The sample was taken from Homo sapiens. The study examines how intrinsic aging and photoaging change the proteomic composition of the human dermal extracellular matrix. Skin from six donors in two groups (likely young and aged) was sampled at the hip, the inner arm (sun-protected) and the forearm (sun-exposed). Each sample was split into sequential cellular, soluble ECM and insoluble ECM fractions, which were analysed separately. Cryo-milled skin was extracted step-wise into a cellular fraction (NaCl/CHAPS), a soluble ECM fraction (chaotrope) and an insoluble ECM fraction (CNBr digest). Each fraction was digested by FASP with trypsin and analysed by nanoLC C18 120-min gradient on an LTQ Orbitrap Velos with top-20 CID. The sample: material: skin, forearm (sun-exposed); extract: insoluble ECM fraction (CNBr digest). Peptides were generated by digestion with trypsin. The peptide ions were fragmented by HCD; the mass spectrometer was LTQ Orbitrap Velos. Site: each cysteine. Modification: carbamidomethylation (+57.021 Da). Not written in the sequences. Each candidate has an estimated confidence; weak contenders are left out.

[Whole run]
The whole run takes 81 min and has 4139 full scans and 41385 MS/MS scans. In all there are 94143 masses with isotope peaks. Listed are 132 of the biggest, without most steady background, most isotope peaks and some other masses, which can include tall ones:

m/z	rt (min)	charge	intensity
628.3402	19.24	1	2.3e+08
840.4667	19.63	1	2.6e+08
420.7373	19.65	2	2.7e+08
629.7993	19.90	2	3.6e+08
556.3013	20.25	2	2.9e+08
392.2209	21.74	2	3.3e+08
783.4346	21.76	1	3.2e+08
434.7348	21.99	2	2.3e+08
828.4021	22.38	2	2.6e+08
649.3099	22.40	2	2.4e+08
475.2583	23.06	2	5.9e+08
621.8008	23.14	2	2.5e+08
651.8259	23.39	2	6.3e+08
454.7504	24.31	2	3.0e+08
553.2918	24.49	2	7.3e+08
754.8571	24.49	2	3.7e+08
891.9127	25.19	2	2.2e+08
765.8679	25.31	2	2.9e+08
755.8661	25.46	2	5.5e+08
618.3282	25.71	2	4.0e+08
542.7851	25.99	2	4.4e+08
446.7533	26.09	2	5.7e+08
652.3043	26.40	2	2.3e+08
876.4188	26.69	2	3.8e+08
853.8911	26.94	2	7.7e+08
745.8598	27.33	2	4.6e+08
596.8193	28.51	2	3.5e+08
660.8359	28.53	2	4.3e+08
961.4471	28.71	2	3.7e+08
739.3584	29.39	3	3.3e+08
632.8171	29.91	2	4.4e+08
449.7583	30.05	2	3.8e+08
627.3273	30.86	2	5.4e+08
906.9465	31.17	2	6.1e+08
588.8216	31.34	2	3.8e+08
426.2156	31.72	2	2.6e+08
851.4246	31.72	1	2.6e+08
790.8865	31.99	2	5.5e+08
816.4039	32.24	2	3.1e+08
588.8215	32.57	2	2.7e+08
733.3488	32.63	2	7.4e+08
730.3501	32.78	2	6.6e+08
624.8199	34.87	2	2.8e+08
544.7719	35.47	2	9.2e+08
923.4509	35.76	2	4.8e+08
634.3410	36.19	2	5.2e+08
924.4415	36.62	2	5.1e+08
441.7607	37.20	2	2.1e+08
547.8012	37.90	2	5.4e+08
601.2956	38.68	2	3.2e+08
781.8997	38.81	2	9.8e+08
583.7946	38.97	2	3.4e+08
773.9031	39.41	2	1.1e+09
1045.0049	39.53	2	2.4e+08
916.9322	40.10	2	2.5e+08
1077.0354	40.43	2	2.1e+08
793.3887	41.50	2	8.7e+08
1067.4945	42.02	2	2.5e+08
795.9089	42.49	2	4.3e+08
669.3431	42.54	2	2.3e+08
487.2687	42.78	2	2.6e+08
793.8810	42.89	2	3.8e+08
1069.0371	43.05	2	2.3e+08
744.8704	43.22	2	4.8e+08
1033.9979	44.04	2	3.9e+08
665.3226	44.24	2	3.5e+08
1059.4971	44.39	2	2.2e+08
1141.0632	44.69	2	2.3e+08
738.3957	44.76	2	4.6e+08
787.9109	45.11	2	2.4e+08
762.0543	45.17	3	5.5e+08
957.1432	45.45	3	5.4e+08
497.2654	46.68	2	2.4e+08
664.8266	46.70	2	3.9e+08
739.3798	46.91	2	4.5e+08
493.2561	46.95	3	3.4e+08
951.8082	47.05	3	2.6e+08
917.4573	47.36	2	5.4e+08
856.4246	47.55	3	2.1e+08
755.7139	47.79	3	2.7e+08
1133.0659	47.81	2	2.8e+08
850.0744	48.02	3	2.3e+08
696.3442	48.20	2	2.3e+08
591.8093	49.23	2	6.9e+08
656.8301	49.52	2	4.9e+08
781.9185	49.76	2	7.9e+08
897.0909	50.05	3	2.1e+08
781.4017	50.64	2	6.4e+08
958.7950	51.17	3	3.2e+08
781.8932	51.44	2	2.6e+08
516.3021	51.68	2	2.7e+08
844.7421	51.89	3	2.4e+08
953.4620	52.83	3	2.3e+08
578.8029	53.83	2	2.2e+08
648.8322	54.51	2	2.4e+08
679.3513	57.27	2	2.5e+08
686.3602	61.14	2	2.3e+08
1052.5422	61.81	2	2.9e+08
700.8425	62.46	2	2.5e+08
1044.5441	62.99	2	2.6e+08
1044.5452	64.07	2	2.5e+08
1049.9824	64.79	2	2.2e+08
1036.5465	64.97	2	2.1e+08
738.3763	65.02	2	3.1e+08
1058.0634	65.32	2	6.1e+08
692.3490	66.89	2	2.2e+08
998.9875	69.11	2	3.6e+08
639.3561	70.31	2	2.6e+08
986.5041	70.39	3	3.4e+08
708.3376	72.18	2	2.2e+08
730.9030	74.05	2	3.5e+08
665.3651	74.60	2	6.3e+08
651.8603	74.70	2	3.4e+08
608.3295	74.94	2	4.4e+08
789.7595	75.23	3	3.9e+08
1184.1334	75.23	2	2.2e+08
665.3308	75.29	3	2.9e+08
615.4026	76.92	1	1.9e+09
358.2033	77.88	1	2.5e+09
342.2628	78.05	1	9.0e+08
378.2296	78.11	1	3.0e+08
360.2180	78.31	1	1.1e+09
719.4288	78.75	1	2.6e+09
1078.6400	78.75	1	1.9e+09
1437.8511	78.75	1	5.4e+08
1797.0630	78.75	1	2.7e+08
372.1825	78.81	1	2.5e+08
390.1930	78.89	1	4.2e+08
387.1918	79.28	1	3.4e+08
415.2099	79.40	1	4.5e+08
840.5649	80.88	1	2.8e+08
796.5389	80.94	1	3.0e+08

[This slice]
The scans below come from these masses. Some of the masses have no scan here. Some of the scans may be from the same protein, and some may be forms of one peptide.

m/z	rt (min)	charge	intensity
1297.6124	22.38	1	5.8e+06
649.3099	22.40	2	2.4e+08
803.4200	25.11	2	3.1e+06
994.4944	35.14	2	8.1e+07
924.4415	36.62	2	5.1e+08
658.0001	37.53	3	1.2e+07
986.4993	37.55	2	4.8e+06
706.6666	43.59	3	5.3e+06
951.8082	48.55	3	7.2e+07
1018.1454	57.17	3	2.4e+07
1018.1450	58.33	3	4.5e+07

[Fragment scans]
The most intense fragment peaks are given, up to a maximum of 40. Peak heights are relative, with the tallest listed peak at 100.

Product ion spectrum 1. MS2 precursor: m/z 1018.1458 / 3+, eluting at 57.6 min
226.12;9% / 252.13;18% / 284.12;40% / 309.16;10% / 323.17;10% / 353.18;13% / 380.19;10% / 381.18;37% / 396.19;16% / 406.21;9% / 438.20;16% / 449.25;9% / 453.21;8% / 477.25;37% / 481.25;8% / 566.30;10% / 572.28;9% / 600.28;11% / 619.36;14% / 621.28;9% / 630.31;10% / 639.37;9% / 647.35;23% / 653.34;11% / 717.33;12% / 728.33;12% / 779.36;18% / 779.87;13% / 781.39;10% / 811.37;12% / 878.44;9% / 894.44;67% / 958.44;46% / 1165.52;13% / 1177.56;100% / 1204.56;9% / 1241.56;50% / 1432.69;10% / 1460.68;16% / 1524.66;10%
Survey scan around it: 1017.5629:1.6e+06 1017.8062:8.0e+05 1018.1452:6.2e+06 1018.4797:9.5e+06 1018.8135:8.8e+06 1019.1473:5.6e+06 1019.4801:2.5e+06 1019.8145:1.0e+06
Peaks accounted for:
y13-CH4SO 1177.56
y10-CH4SO 894.44
y13 1241.56
y10 958.44
PGE internal 284.12
PPGE internal 381.18
PGPPGA internal 477.25
b8 647.35
PGP internal 252.13
P(ox)GPQ internal 396.19
y16-CH4SO 1460.68
PGEPG internal 438.20
a8 619.36
y17++ 811.37
y7 717.33
y7-CH4SO 653.34
P(ox)GPQGF internal 600.28
y6-CH4SO 566.30
GPPG internal 309.16
QGPP internal 380.19
PPGA internal 323.17
y9-CH4SO 781.39
y16 1524.66
y6 630.31
y13++ 621.28
PGA internal 226.12
PGPPG internal 406.21
P(ox)GPQG internal 453.21
Proposed sequence: GLPGPPGAP(ox)GPQGFQGPPGEPGEP(ox)GASGPM(ox)GPR
Confidence: 0.20
Alternatives: GLPGPPGAP(ox)GPQGFQGPPGEPGEP(ox)GASGP(ox)MGPR 0.05; GLPGPPGAP(ox)GPQGFQGPPGEPGEP(ox)GASGPMGP(ox)R 0.05; anything else 0.70
Same sequence; the site is what is uncertain.

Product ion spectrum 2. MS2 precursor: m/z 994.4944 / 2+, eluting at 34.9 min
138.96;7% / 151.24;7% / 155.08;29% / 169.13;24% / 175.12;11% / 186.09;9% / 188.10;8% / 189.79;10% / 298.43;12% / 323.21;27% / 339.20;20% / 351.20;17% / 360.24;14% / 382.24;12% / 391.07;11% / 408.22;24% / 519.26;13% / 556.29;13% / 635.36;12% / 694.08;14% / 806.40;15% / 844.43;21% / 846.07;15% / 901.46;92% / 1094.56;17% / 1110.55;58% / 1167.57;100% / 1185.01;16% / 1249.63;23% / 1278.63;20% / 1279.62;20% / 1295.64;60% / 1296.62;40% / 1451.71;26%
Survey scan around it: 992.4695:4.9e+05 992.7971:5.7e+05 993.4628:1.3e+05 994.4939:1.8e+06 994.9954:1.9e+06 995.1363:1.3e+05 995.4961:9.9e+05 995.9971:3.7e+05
Peaks accounted for:
y12 1167.57
y19++ 901.46
y13 1295.64
y11 1110.55
b15-NH3 1296.62
PG internal 155.08
y15 1451.71
PGPVG internal 408.22
y18-NH3++ 844.43
PGPV internal 351.20
y3 360.24
b6-H2O 519.26
y1 175.12
QG internal 186.09
Proposed sequence: GEPGPVGVQGPP(ox)GPAGEEGKR
Confidence: 0.35
Alternatives: anything else 0.65

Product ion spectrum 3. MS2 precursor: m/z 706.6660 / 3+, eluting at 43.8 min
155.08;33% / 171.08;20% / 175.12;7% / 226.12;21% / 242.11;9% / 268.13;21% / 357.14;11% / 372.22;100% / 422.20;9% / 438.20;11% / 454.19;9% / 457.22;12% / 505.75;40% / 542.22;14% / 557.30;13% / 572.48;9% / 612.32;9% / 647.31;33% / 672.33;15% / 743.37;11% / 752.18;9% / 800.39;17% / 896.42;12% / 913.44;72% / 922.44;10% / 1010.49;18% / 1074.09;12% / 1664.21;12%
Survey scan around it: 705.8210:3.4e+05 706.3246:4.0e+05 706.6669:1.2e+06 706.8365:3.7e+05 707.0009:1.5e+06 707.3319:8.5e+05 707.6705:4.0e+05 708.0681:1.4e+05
Peaks accounted for:
y4 372.22
y10 913.44
y11++ 505.75
GP internal 155.08
QP internal 226.12
P(ox)GP internal 268.13
P(ox)G internal 171.08
y11 1010.49
y9 800.39
y7 672.33
P(ox)GADGQ internal 542.22
y6 557.30
y10-NH3 896.42
y10++ 457.22
y8 743.37
b4 357.14
b5 454.19
P(ox)GA internal 242.11
Proposed sequence: GEP(ox)GPPGPAGFAGPP(ox)GADGQPGAK
Confidence: 0.35
Alternatives: anything else 0.65

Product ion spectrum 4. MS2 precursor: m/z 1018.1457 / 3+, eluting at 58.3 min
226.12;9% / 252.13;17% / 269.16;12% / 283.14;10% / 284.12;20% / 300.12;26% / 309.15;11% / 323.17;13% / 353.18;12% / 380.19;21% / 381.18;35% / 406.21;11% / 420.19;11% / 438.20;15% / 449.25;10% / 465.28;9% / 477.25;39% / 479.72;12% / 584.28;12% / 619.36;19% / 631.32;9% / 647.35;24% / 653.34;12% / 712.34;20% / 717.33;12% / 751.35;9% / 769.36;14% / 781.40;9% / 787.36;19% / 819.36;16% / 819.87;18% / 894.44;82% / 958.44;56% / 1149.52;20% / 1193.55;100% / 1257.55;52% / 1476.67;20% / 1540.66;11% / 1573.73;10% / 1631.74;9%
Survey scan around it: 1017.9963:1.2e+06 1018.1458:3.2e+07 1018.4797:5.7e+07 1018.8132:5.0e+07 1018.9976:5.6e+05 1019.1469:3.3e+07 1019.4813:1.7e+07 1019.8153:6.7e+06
Peaks accounted for:
y13-CH4SO 1193.55
y10-CH4SO 894.44
y10 958.44
y13 1257.55
PGPPGA internal 477.25
PPGE internal 381.18
GEP(ox) internal 300.12
b8 647.35
PGPQ internal 380.19
y16-CH4SO 1476.67
PGE internal 284.12
a8 619.36
y17-CH4SO++ 787.36
y17++ iso1 819.87
PGP internal 252.13
y17++ 819.36
PPGA internal 323.17
y7-CH4SO 653.34
y7 717.33
y10++ 479.72
PGPQGF internal 584.28
y16 1540.66
PGPPG internal 406.21
GPPG internal 309.15
y17-CH4SO 1573.73
GPQ internal 283.14
PGA internal 226.12
y9-CH4SO 781.40
Proposed sequence: GLPGPPGAPGPQGFQGPPGEP(ox)GEP(ox)GASGPM(ox)GPR
Confidence: 0.20
Alternatives: GLPGPPGAPGPQGFQGPPGEP(ox)GEP(ox)GASGP(ox)MGPR 0.10; GLPGPPGAPGPQGFQGPPGEP(ox)GEP(ox)GASGPMGP(ox)R 0.10; anything else 0.60
Same sequence; the site is what is uncertain.

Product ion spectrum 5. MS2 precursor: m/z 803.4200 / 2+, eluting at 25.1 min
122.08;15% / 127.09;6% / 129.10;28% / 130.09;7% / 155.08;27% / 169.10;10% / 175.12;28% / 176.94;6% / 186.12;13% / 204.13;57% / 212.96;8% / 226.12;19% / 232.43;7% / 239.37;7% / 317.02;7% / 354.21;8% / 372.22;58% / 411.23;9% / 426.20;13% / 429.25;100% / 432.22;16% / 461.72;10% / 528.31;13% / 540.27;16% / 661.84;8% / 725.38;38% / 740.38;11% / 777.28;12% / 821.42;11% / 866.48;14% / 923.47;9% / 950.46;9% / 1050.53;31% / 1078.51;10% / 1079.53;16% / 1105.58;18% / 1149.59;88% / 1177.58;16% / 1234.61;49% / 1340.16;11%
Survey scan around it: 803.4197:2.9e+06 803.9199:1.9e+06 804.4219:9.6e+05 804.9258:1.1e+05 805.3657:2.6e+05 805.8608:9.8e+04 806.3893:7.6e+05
Peaks accounted for:
y5 429.25
a13 1149.59
y4 372.22
y2 204.13
b14 1234.61
a12 1050.53
y1-H2O 129.10
GP internal 155.08
GPA internal 226.12
b13 1177.58
y10 866.48
y6 528.31
y2-H2O 186.12
b8 740.38
b12 1078.51
PA internal 169.10
b10 950.46
y4-H2O 354.21
y1-NH3 130.09
GP-CO internal 127.09
Proposed sequence: AGERGVP(ox)GPP(ox)GAVGPAGK
Confidence: 0.35
Alternatives: anything else 0.65

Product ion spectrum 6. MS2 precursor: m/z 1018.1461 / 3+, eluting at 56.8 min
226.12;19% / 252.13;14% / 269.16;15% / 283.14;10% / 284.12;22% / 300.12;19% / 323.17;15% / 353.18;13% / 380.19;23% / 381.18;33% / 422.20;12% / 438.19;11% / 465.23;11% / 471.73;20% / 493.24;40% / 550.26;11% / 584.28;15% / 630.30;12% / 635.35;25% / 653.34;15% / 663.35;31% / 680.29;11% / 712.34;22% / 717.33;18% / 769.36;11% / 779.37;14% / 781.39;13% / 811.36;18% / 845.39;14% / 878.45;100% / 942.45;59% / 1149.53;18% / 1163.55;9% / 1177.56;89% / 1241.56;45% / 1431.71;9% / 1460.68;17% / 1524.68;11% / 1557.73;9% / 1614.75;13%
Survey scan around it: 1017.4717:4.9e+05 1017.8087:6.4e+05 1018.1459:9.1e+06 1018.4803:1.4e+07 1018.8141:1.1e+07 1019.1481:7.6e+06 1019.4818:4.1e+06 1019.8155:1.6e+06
Peaks accounted for:
y10-CH4SO 878.45
y13-CH4SO 1177.56
y10 942.45
y13 1241.56
P(ox)GPPGA internal 493.24
PPGE internal 381.18
b8 663.35
a8 635.35
PGPQ internal 380.19
PGE internal 284.12
y10++ 471.73
PGA internal 226.12
GEP(ox) internal 300.12
y7 717.33
y17++ 811.36
y16-CH4SO 1460.68
PGPQGF internal 584.28
y7-CH4SO 653.34
b4-H2O 323.17
GPP internal 252.13
y9 845.39
y17-CH4SO++ 779.37
y9-CH4SO 781.39
y18-CH4SO 1614.75
y6 630.30
y16 1524.68
GPQ internal 283.14
b16 1431.71
y17-CH4SO 1557.73
Proposed sequence: GLP(ox)GPPGAPGPQGFQGPPGEP(ox)GEPGASGPM(ox)GPR
Confidence: 0.20
Alternatives: GLP(ox)GPPGAPGPQGFQGPPGEP(ox)GEPGASGP(ox)MGPR 0.05; GLP(ox)GPPGAPGPQGFQGPPGEP(ox)GEPGASGPMGP(ox)R 0.05; anything else 0.70
Same sequence; the site is what is uncertain.

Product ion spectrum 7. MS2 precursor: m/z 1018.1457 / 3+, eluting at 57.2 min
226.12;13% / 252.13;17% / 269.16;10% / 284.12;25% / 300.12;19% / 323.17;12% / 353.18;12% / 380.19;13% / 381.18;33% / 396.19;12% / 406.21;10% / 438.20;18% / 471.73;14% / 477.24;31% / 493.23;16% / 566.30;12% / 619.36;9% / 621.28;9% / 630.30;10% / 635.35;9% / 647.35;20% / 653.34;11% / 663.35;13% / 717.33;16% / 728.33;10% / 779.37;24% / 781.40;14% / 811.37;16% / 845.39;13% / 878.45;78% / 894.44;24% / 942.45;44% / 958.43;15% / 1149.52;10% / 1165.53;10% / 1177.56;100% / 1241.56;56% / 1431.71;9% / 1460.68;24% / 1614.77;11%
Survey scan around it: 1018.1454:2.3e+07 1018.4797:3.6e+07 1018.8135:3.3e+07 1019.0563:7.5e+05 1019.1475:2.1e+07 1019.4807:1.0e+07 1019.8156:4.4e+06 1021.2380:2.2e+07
Peaks accounted for:
y13-CH4SO 1177.56
y10-CH4SO 878.45
y13 1241.56
y10 942.45
PPGE internal 381.18
PPGAPG internal 477.24
PGE internal 284.12
y17-CH4SO++ 779.37
y16-CH4SO 1460.68
GEP(ox) internal 300.12
GPP internal 252.13
y17++ 811.37
y7 717.33
y10++ 471.73
y9-CH4SO 781.40
PGA internal 226.12
PGPQ internal 380.19
b8 663.35
y9 845.39
y6-CH4SO 566.30
b4-H2O 323.17
y6 630.30
b16 1431.71
y13++ 621.28
a8 635.35
Proposed sequence: GLP(ox)GPPGAPGPQGFQGPPGEP(ox)GEPGASGPM(ox)GPR
Confidence: 0.25
Alternatives: anything else 0.75

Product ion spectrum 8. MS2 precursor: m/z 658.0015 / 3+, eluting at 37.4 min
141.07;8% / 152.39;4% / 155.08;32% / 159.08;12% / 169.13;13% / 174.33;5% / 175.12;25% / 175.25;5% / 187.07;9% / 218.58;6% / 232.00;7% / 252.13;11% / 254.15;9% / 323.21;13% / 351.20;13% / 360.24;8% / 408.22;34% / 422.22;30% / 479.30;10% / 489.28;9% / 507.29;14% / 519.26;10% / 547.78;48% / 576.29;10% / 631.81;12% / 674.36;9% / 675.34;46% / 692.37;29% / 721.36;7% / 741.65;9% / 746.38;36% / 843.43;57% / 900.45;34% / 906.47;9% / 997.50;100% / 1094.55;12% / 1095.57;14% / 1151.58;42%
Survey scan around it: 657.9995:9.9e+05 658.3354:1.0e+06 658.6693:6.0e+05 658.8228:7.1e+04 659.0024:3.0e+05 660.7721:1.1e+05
Peaks accounted for:
y10 997.50
y8 843.43
y11++ 547.78
y6 675.34
y12 1151.58
y7 746.38
y9 900.45
PGPVG internal 408.22
PG internal 155.08
y8++ 422.22
y1 175.12
PGPVGV internal 507.29
PGPV internal 351.20
y11 1094.55
y13-NH3++ 631.81
a2 159.08
PGP internal 252.13
b6-H2O 519.26
y12++ 576.29
y4 489.28
b2 187.07
GPV internal 254.15
y3 360.24
Proposed sequence: GEPGPVGVQGPPGPAGEEGKR
Confidence: 0.99
Alternatives: none close

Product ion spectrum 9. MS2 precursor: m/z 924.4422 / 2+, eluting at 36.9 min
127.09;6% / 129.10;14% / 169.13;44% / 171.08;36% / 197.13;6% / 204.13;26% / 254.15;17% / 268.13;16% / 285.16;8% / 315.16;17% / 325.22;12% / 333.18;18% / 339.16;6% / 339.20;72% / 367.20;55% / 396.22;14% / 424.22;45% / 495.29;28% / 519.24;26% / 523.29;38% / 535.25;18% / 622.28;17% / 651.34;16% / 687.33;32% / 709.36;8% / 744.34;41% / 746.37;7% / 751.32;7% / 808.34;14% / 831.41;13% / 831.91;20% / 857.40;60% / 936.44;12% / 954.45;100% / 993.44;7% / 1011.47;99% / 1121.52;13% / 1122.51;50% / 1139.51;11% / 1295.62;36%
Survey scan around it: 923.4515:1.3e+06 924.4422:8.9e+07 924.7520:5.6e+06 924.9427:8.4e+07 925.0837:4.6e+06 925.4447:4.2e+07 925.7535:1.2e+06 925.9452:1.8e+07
Peaks accounted for:
y10 954.45
y11 1011.47
y9 857.40
P(ox)GPV internal 367.20
y12-NH3 1122.51
P(ox)GPVG internal 424.22
PV-CO internal 169.13
y8 744.34
P(ox)GPVGV internal 523.29
y14 1295.62
P(ox)G internal 171.08
y7 687.33
y5 519.24
y2 204.13
y18++ iso1 831.91
b6-H2O 535.25
y3 333.18
y3-H2O 315.16
GPV internal 254.15
P(ox)GP internal 268.13
y1-H2O 129.10
y12-H2O 1121.52
y18++ 831.41
y10-H2O 936.44
GVQ internal 285.16
b8 709.36
y16++ 746.37
P(ox)GPA internal 339.16
PV internal 197.13
Proposed sequence: GEP(ox)GPVGVQGPP(ox)GPAGEEGK
Confidence: 0.70
Alternatives: anything else 0.30

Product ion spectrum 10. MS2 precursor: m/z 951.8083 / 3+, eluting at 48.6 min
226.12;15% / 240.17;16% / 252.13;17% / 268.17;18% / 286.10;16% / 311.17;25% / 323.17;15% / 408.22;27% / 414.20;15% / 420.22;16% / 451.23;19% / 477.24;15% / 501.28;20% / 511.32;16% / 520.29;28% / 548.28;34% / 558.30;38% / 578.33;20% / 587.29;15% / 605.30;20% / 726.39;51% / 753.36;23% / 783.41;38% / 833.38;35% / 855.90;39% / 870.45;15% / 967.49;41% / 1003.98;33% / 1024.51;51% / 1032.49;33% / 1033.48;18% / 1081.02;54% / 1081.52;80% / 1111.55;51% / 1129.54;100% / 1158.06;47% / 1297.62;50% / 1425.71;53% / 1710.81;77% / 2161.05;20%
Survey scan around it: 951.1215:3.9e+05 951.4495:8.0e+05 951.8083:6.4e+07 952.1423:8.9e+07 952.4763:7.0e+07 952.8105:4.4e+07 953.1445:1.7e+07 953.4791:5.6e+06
Peaks accounted for:
y26++ 1129.54
y25++ iso1 1081.52
y19 1710.81
y25++ 1081.02
y16 1425.71
y12 1024.51
y13 1111.55
y8 726.39
y15 1297.62
y27++ 1158.06
y11 967.49
y19++ 855.90
y6 558.30
y9 783.41
y23++ 1003.98
y24++ 1032.49
b5-H2O 408.22
b4-H2O 311.17
y25 2161.05
b7-H2O 578.33
y5 501.28
PGPAGA internal 451.23
GPI internal 268.17
GPP internal 252.13
PPGPA internal 420.22
P(ox)GD internal 286.10
GPA internal 226.12
y10 870.45
P(ox)GDK internal 414.20
PPGPAG internal 477.24
PGPA internal 323.17
Proposed sequence: GLTGPIGPPGPAGAP(ox)GDKGESGPSGPAGPTGAR
Confidence: 0.70
Alternatives: anything else 0.30

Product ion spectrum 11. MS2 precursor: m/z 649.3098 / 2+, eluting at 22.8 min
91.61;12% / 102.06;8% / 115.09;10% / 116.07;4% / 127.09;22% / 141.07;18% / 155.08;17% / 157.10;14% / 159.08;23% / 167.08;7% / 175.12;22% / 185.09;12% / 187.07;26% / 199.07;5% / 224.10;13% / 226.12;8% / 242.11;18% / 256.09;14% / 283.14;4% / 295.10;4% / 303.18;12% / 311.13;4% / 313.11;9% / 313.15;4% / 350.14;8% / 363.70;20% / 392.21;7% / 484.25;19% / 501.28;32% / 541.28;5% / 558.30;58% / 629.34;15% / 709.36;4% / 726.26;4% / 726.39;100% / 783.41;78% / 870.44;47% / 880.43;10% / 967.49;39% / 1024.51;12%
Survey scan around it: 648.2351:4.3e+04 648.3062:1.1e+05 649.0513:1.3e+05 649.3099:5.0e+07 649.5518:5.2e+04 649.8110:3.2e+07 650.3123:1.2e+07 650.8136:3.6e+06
Peaks accounted for:
y8 726.39
y9 783.41
y6 558.30
y10 870.44
y11 967.49
y5 501.28
b2 187.07
a2 159.08
GP-CO internal 127.09
y1 175.12
y8++ 363.70
y11++ 484.25
SGP internal 242.11
GP internal 155.08
y7 629.34
b3-H2O 256.09
PS-CO internal 157.10
SGP-H2O internal 224.10
y12 1024.51
y3 303.18
PS internal 185.09
b4-H2O 313.11
GPA internal 226.12
E immonium 102.06
PS-H2O internal 167.08
y9++ 392.21
y6-NH3 541.28
SGPA internal 313.15
y8-NH3 709.36
GPAG internal 283.14
Proposed sequence: GESGPSGPAGPTGAR
Confidence: 0.99
Alternatives: none close

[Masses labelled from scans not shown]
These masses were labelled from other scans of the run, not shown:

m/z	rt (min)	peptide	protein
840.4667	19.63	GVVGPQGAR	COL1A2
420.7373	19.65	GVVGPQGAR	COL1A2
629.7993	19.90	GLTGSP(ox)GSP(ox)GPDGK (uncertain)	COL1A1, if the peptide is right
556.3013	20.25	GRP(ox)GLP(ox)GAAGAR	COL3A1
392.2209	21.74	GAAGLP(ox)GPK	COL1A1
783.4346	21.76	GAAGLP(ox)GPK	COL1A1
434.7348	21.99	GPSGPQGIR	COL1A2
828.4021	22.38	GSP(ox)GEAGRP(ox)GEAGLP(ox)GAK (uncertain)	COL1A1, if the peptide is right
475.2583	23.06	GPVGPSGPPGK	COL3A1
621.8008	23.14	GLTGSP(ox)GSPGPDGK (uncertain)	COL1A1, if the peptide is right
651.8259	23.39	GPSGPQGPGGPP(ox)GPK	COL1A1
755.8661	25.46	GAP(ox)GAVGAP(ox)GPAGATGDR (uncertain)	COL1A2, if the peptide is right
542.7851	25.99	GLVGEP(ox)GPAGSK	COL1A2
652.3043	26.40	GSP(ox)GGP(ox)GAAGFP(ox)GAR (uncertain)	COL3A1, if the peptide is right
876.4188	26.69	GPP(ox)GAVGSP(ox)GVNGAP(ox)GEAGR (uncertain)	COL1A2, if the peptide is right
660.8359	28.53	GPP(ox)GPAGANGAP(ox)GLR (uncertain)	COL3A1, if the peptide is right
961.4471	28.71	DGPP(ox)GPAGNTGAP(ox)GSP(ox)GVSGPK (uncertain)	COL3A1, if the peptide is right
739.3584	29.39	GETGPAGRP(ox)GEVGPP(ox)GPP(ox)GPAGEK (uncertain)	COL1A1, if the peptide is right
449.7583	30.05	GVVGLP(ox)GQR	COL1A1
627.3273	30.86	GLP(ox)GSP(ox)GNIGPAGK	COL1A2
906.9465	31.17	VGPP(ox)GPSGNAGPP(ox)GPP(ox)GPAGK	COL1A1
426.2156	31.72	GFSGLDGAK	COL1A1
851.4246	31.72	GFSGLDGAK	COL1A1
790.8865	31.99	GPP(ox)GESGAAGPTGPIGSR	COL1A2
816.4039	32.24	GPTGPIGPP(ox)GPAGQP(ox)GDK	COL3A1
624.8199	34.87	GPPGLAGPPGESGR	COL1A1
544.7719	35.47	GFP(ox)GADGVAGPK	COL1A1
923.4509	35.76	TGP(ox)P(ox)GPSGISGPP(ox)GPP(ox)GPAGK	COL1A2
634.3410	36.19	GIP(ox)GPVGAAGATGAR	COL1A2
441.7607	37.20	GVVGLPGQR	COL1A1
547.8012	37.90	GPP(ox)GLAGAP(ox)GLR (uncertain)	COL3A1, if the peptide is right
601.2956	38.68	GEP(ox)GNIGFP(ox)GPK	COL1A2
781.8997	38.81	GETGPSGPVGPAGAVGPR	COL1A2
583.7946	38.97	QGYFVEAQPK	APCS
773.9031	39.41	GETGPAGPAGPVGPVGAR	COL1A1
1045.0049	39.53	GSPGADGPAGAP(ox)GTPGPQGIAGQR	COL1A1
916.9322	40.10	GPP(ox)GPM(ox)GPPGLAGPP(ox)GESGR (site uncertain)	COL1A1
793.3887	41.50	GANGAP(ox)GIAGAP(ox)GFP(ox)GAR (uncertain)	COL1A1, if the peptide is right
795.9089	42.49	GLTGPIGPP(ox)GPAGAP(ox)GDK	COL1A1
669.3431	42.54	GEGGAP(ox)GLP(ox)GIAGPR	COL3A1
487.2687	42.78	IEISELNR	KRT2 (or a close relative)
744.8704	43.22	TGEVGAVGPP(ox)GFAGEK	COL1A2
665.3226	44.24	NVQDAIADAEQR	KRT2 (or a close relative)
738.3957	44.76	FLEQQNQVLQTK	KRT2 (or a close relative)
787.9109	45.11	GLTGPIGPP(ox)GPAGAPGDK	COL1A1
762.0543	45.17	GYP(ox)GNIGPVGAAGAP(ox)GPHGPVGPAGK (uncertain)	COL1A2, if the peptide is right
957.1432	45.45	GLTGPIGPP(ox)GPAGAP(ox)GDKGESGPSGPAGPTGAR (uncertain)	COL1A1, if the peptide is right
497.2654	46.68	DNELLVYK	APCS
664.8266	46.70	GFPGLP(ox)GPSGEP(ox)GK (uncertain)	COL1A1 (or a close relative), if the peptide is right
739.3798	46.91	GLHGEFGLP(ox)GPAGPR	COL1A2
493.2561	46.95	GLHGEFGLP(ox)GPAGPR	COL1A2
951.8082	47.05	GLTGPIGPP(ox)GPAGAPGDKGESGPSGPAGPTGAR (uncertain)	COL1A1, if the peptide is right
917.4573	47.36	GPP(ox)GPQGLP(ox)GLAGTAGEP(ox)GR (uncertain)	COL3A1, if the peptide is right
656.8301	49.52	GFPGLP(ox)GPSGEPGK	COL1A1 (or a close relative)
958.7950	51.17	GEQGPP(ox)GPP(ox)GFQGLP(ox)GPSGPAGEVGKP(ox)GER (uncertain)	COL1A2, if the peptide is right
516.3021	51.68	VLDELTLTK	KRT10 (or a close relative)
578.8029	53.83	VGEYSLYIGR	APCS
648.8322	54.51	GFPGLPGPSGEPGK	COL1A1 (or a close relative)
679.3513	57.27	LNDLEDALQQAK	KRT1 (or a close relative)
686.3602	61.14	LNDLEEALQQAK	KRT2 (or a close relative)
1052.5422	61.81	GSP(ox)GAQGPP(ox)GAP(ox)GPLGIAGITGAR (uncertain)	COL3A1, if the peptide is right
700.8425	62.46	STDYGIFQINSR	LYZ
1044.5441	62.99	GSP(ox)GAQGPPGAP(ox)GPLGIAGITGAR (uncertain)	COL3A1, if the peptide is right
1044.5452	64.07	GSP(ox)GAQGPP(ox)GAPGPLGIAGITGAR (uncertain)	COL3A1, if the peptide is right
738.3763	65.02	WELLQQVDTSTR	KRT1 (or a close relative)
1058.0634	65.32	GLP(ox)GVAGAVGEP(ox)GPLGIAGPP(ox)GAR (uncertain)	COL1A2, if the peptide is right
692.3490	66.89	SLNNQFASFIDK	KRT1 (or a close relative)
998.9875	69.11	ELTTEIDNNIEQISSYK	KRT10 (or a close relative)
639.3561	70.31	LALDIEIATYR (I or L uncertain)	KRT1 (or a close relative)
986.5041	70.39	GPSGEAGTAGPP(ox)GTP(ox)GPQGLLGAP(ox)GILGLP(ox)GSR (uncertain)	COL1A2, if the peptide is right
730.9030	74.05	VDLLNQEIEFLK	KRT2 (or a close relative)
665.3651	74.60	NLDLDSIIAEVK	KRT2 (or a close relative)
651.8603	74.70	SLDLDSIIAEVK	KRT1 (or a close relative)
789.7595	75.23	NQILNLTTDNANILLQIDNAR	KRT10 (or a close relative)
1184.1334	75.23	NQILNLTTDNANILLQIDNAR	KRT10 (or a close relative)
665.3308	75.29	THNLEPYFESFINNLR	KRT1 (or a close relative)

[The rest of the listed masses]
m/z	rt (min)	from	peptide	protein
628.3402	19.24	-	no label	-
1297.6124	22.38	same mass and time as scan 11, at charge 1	GESGPSGPAGPTGAR	COL1A1
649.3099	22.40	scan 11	GESGPSGPAGPTGAR	COL1A1
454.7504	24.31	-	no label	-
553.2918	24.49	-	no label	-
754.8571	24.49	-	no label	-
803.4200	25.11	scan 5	AGERGVP(ox)GPP(ox)GAVGPAGK (only a guess)	COL1A1, if the peptide is right
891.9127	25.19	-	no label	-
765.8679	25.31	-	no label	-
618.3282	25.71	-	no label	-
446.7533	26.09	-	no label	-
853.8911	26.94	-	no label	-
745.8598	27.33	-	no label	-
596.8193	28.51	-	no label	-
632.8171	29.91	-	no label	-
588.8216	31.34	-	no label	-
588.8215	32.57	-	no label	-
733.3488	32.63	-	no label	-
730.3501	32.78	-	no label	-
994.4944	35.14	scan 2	GEPGPVGVQGPP(ox)GPAGEEGKR (only a guess)	COL1A1, if the peptide is right
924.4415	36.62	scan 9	GEP(ox)GPVGVQGPP(ox)GPAGEEGK (uncertain)	COL1A1, if the peptide is right
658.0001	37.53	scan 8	GEPGPVGVQGPPGPAGEEGKR	COL1A1
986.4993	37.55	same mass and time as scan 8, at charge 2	GEPGPVGVQGPPGPAGEEGKR	COL1A1
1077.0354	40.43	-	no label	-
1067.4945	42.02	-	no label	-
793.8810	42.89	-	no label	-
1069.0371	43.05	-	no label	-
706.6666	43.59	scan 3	GEP(ox)GPPGPAGFAGPP(ox)GADGQPGAK (only a guess)	COL1A1, if the peptide is right
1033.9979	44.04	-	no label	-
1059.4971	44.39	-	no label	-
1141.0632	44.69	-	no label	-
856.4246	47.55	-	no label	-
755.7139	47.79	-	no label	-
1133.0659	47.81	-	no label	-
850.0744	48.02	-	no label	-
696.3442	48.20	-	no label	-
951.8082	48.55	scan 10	GLTGPIGPPGPAGAP(ox)GDKGESGPSGPAGPTGAR (uncertain)	COL1A1, if the peptide is right
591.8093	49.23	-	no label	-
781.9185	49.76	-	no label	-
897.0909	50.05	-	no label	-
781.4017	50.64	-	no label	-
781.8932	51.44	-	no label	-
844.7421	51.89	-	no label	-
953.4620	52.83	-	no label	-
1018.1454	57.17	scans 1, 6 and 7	GLP(ox)GPPGAPGPQGFQGPPGEP(ox)GEPGASGPM(ox)GPR (only a guess)	COL1A1, if the peptide is right
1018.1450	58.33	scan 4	GLPGPPGAPGPQGFQGPPGEP(ox)GEP(ox)GASGPM(ox)GPR (only a guess)	COL1A1, if the peptide is right
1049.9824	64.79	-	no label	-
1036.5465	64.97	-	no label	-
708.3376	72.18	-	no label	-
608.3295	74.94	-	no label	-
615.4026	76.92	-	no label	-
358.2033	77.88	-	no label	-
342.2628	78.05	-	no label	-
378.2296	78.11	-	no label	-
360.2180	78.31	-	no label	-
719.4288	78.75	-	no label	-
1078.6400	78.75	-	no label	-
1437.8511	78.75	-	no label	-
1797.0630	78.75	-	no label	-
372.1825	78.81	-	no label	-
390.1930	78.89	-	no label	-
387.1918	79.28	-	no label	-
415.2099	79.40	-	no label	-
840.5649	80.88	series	likely an ethoxylated polymer, one of a series with steps of C2H4O	-
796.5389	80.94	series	likely an ethoxylated polymer, one of a series with steps of C2H4O	-

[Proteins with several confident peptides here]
- Scans 8 and 11: 2 peptides of Collagen alpha-1(I) chain (COL1A1, P02452). These scans cover residues 449-469 and 782-796 of its 1464 residues. Scans 1, 2, 3, 4, 5, 6, 7, 9 and 10 may belong here too.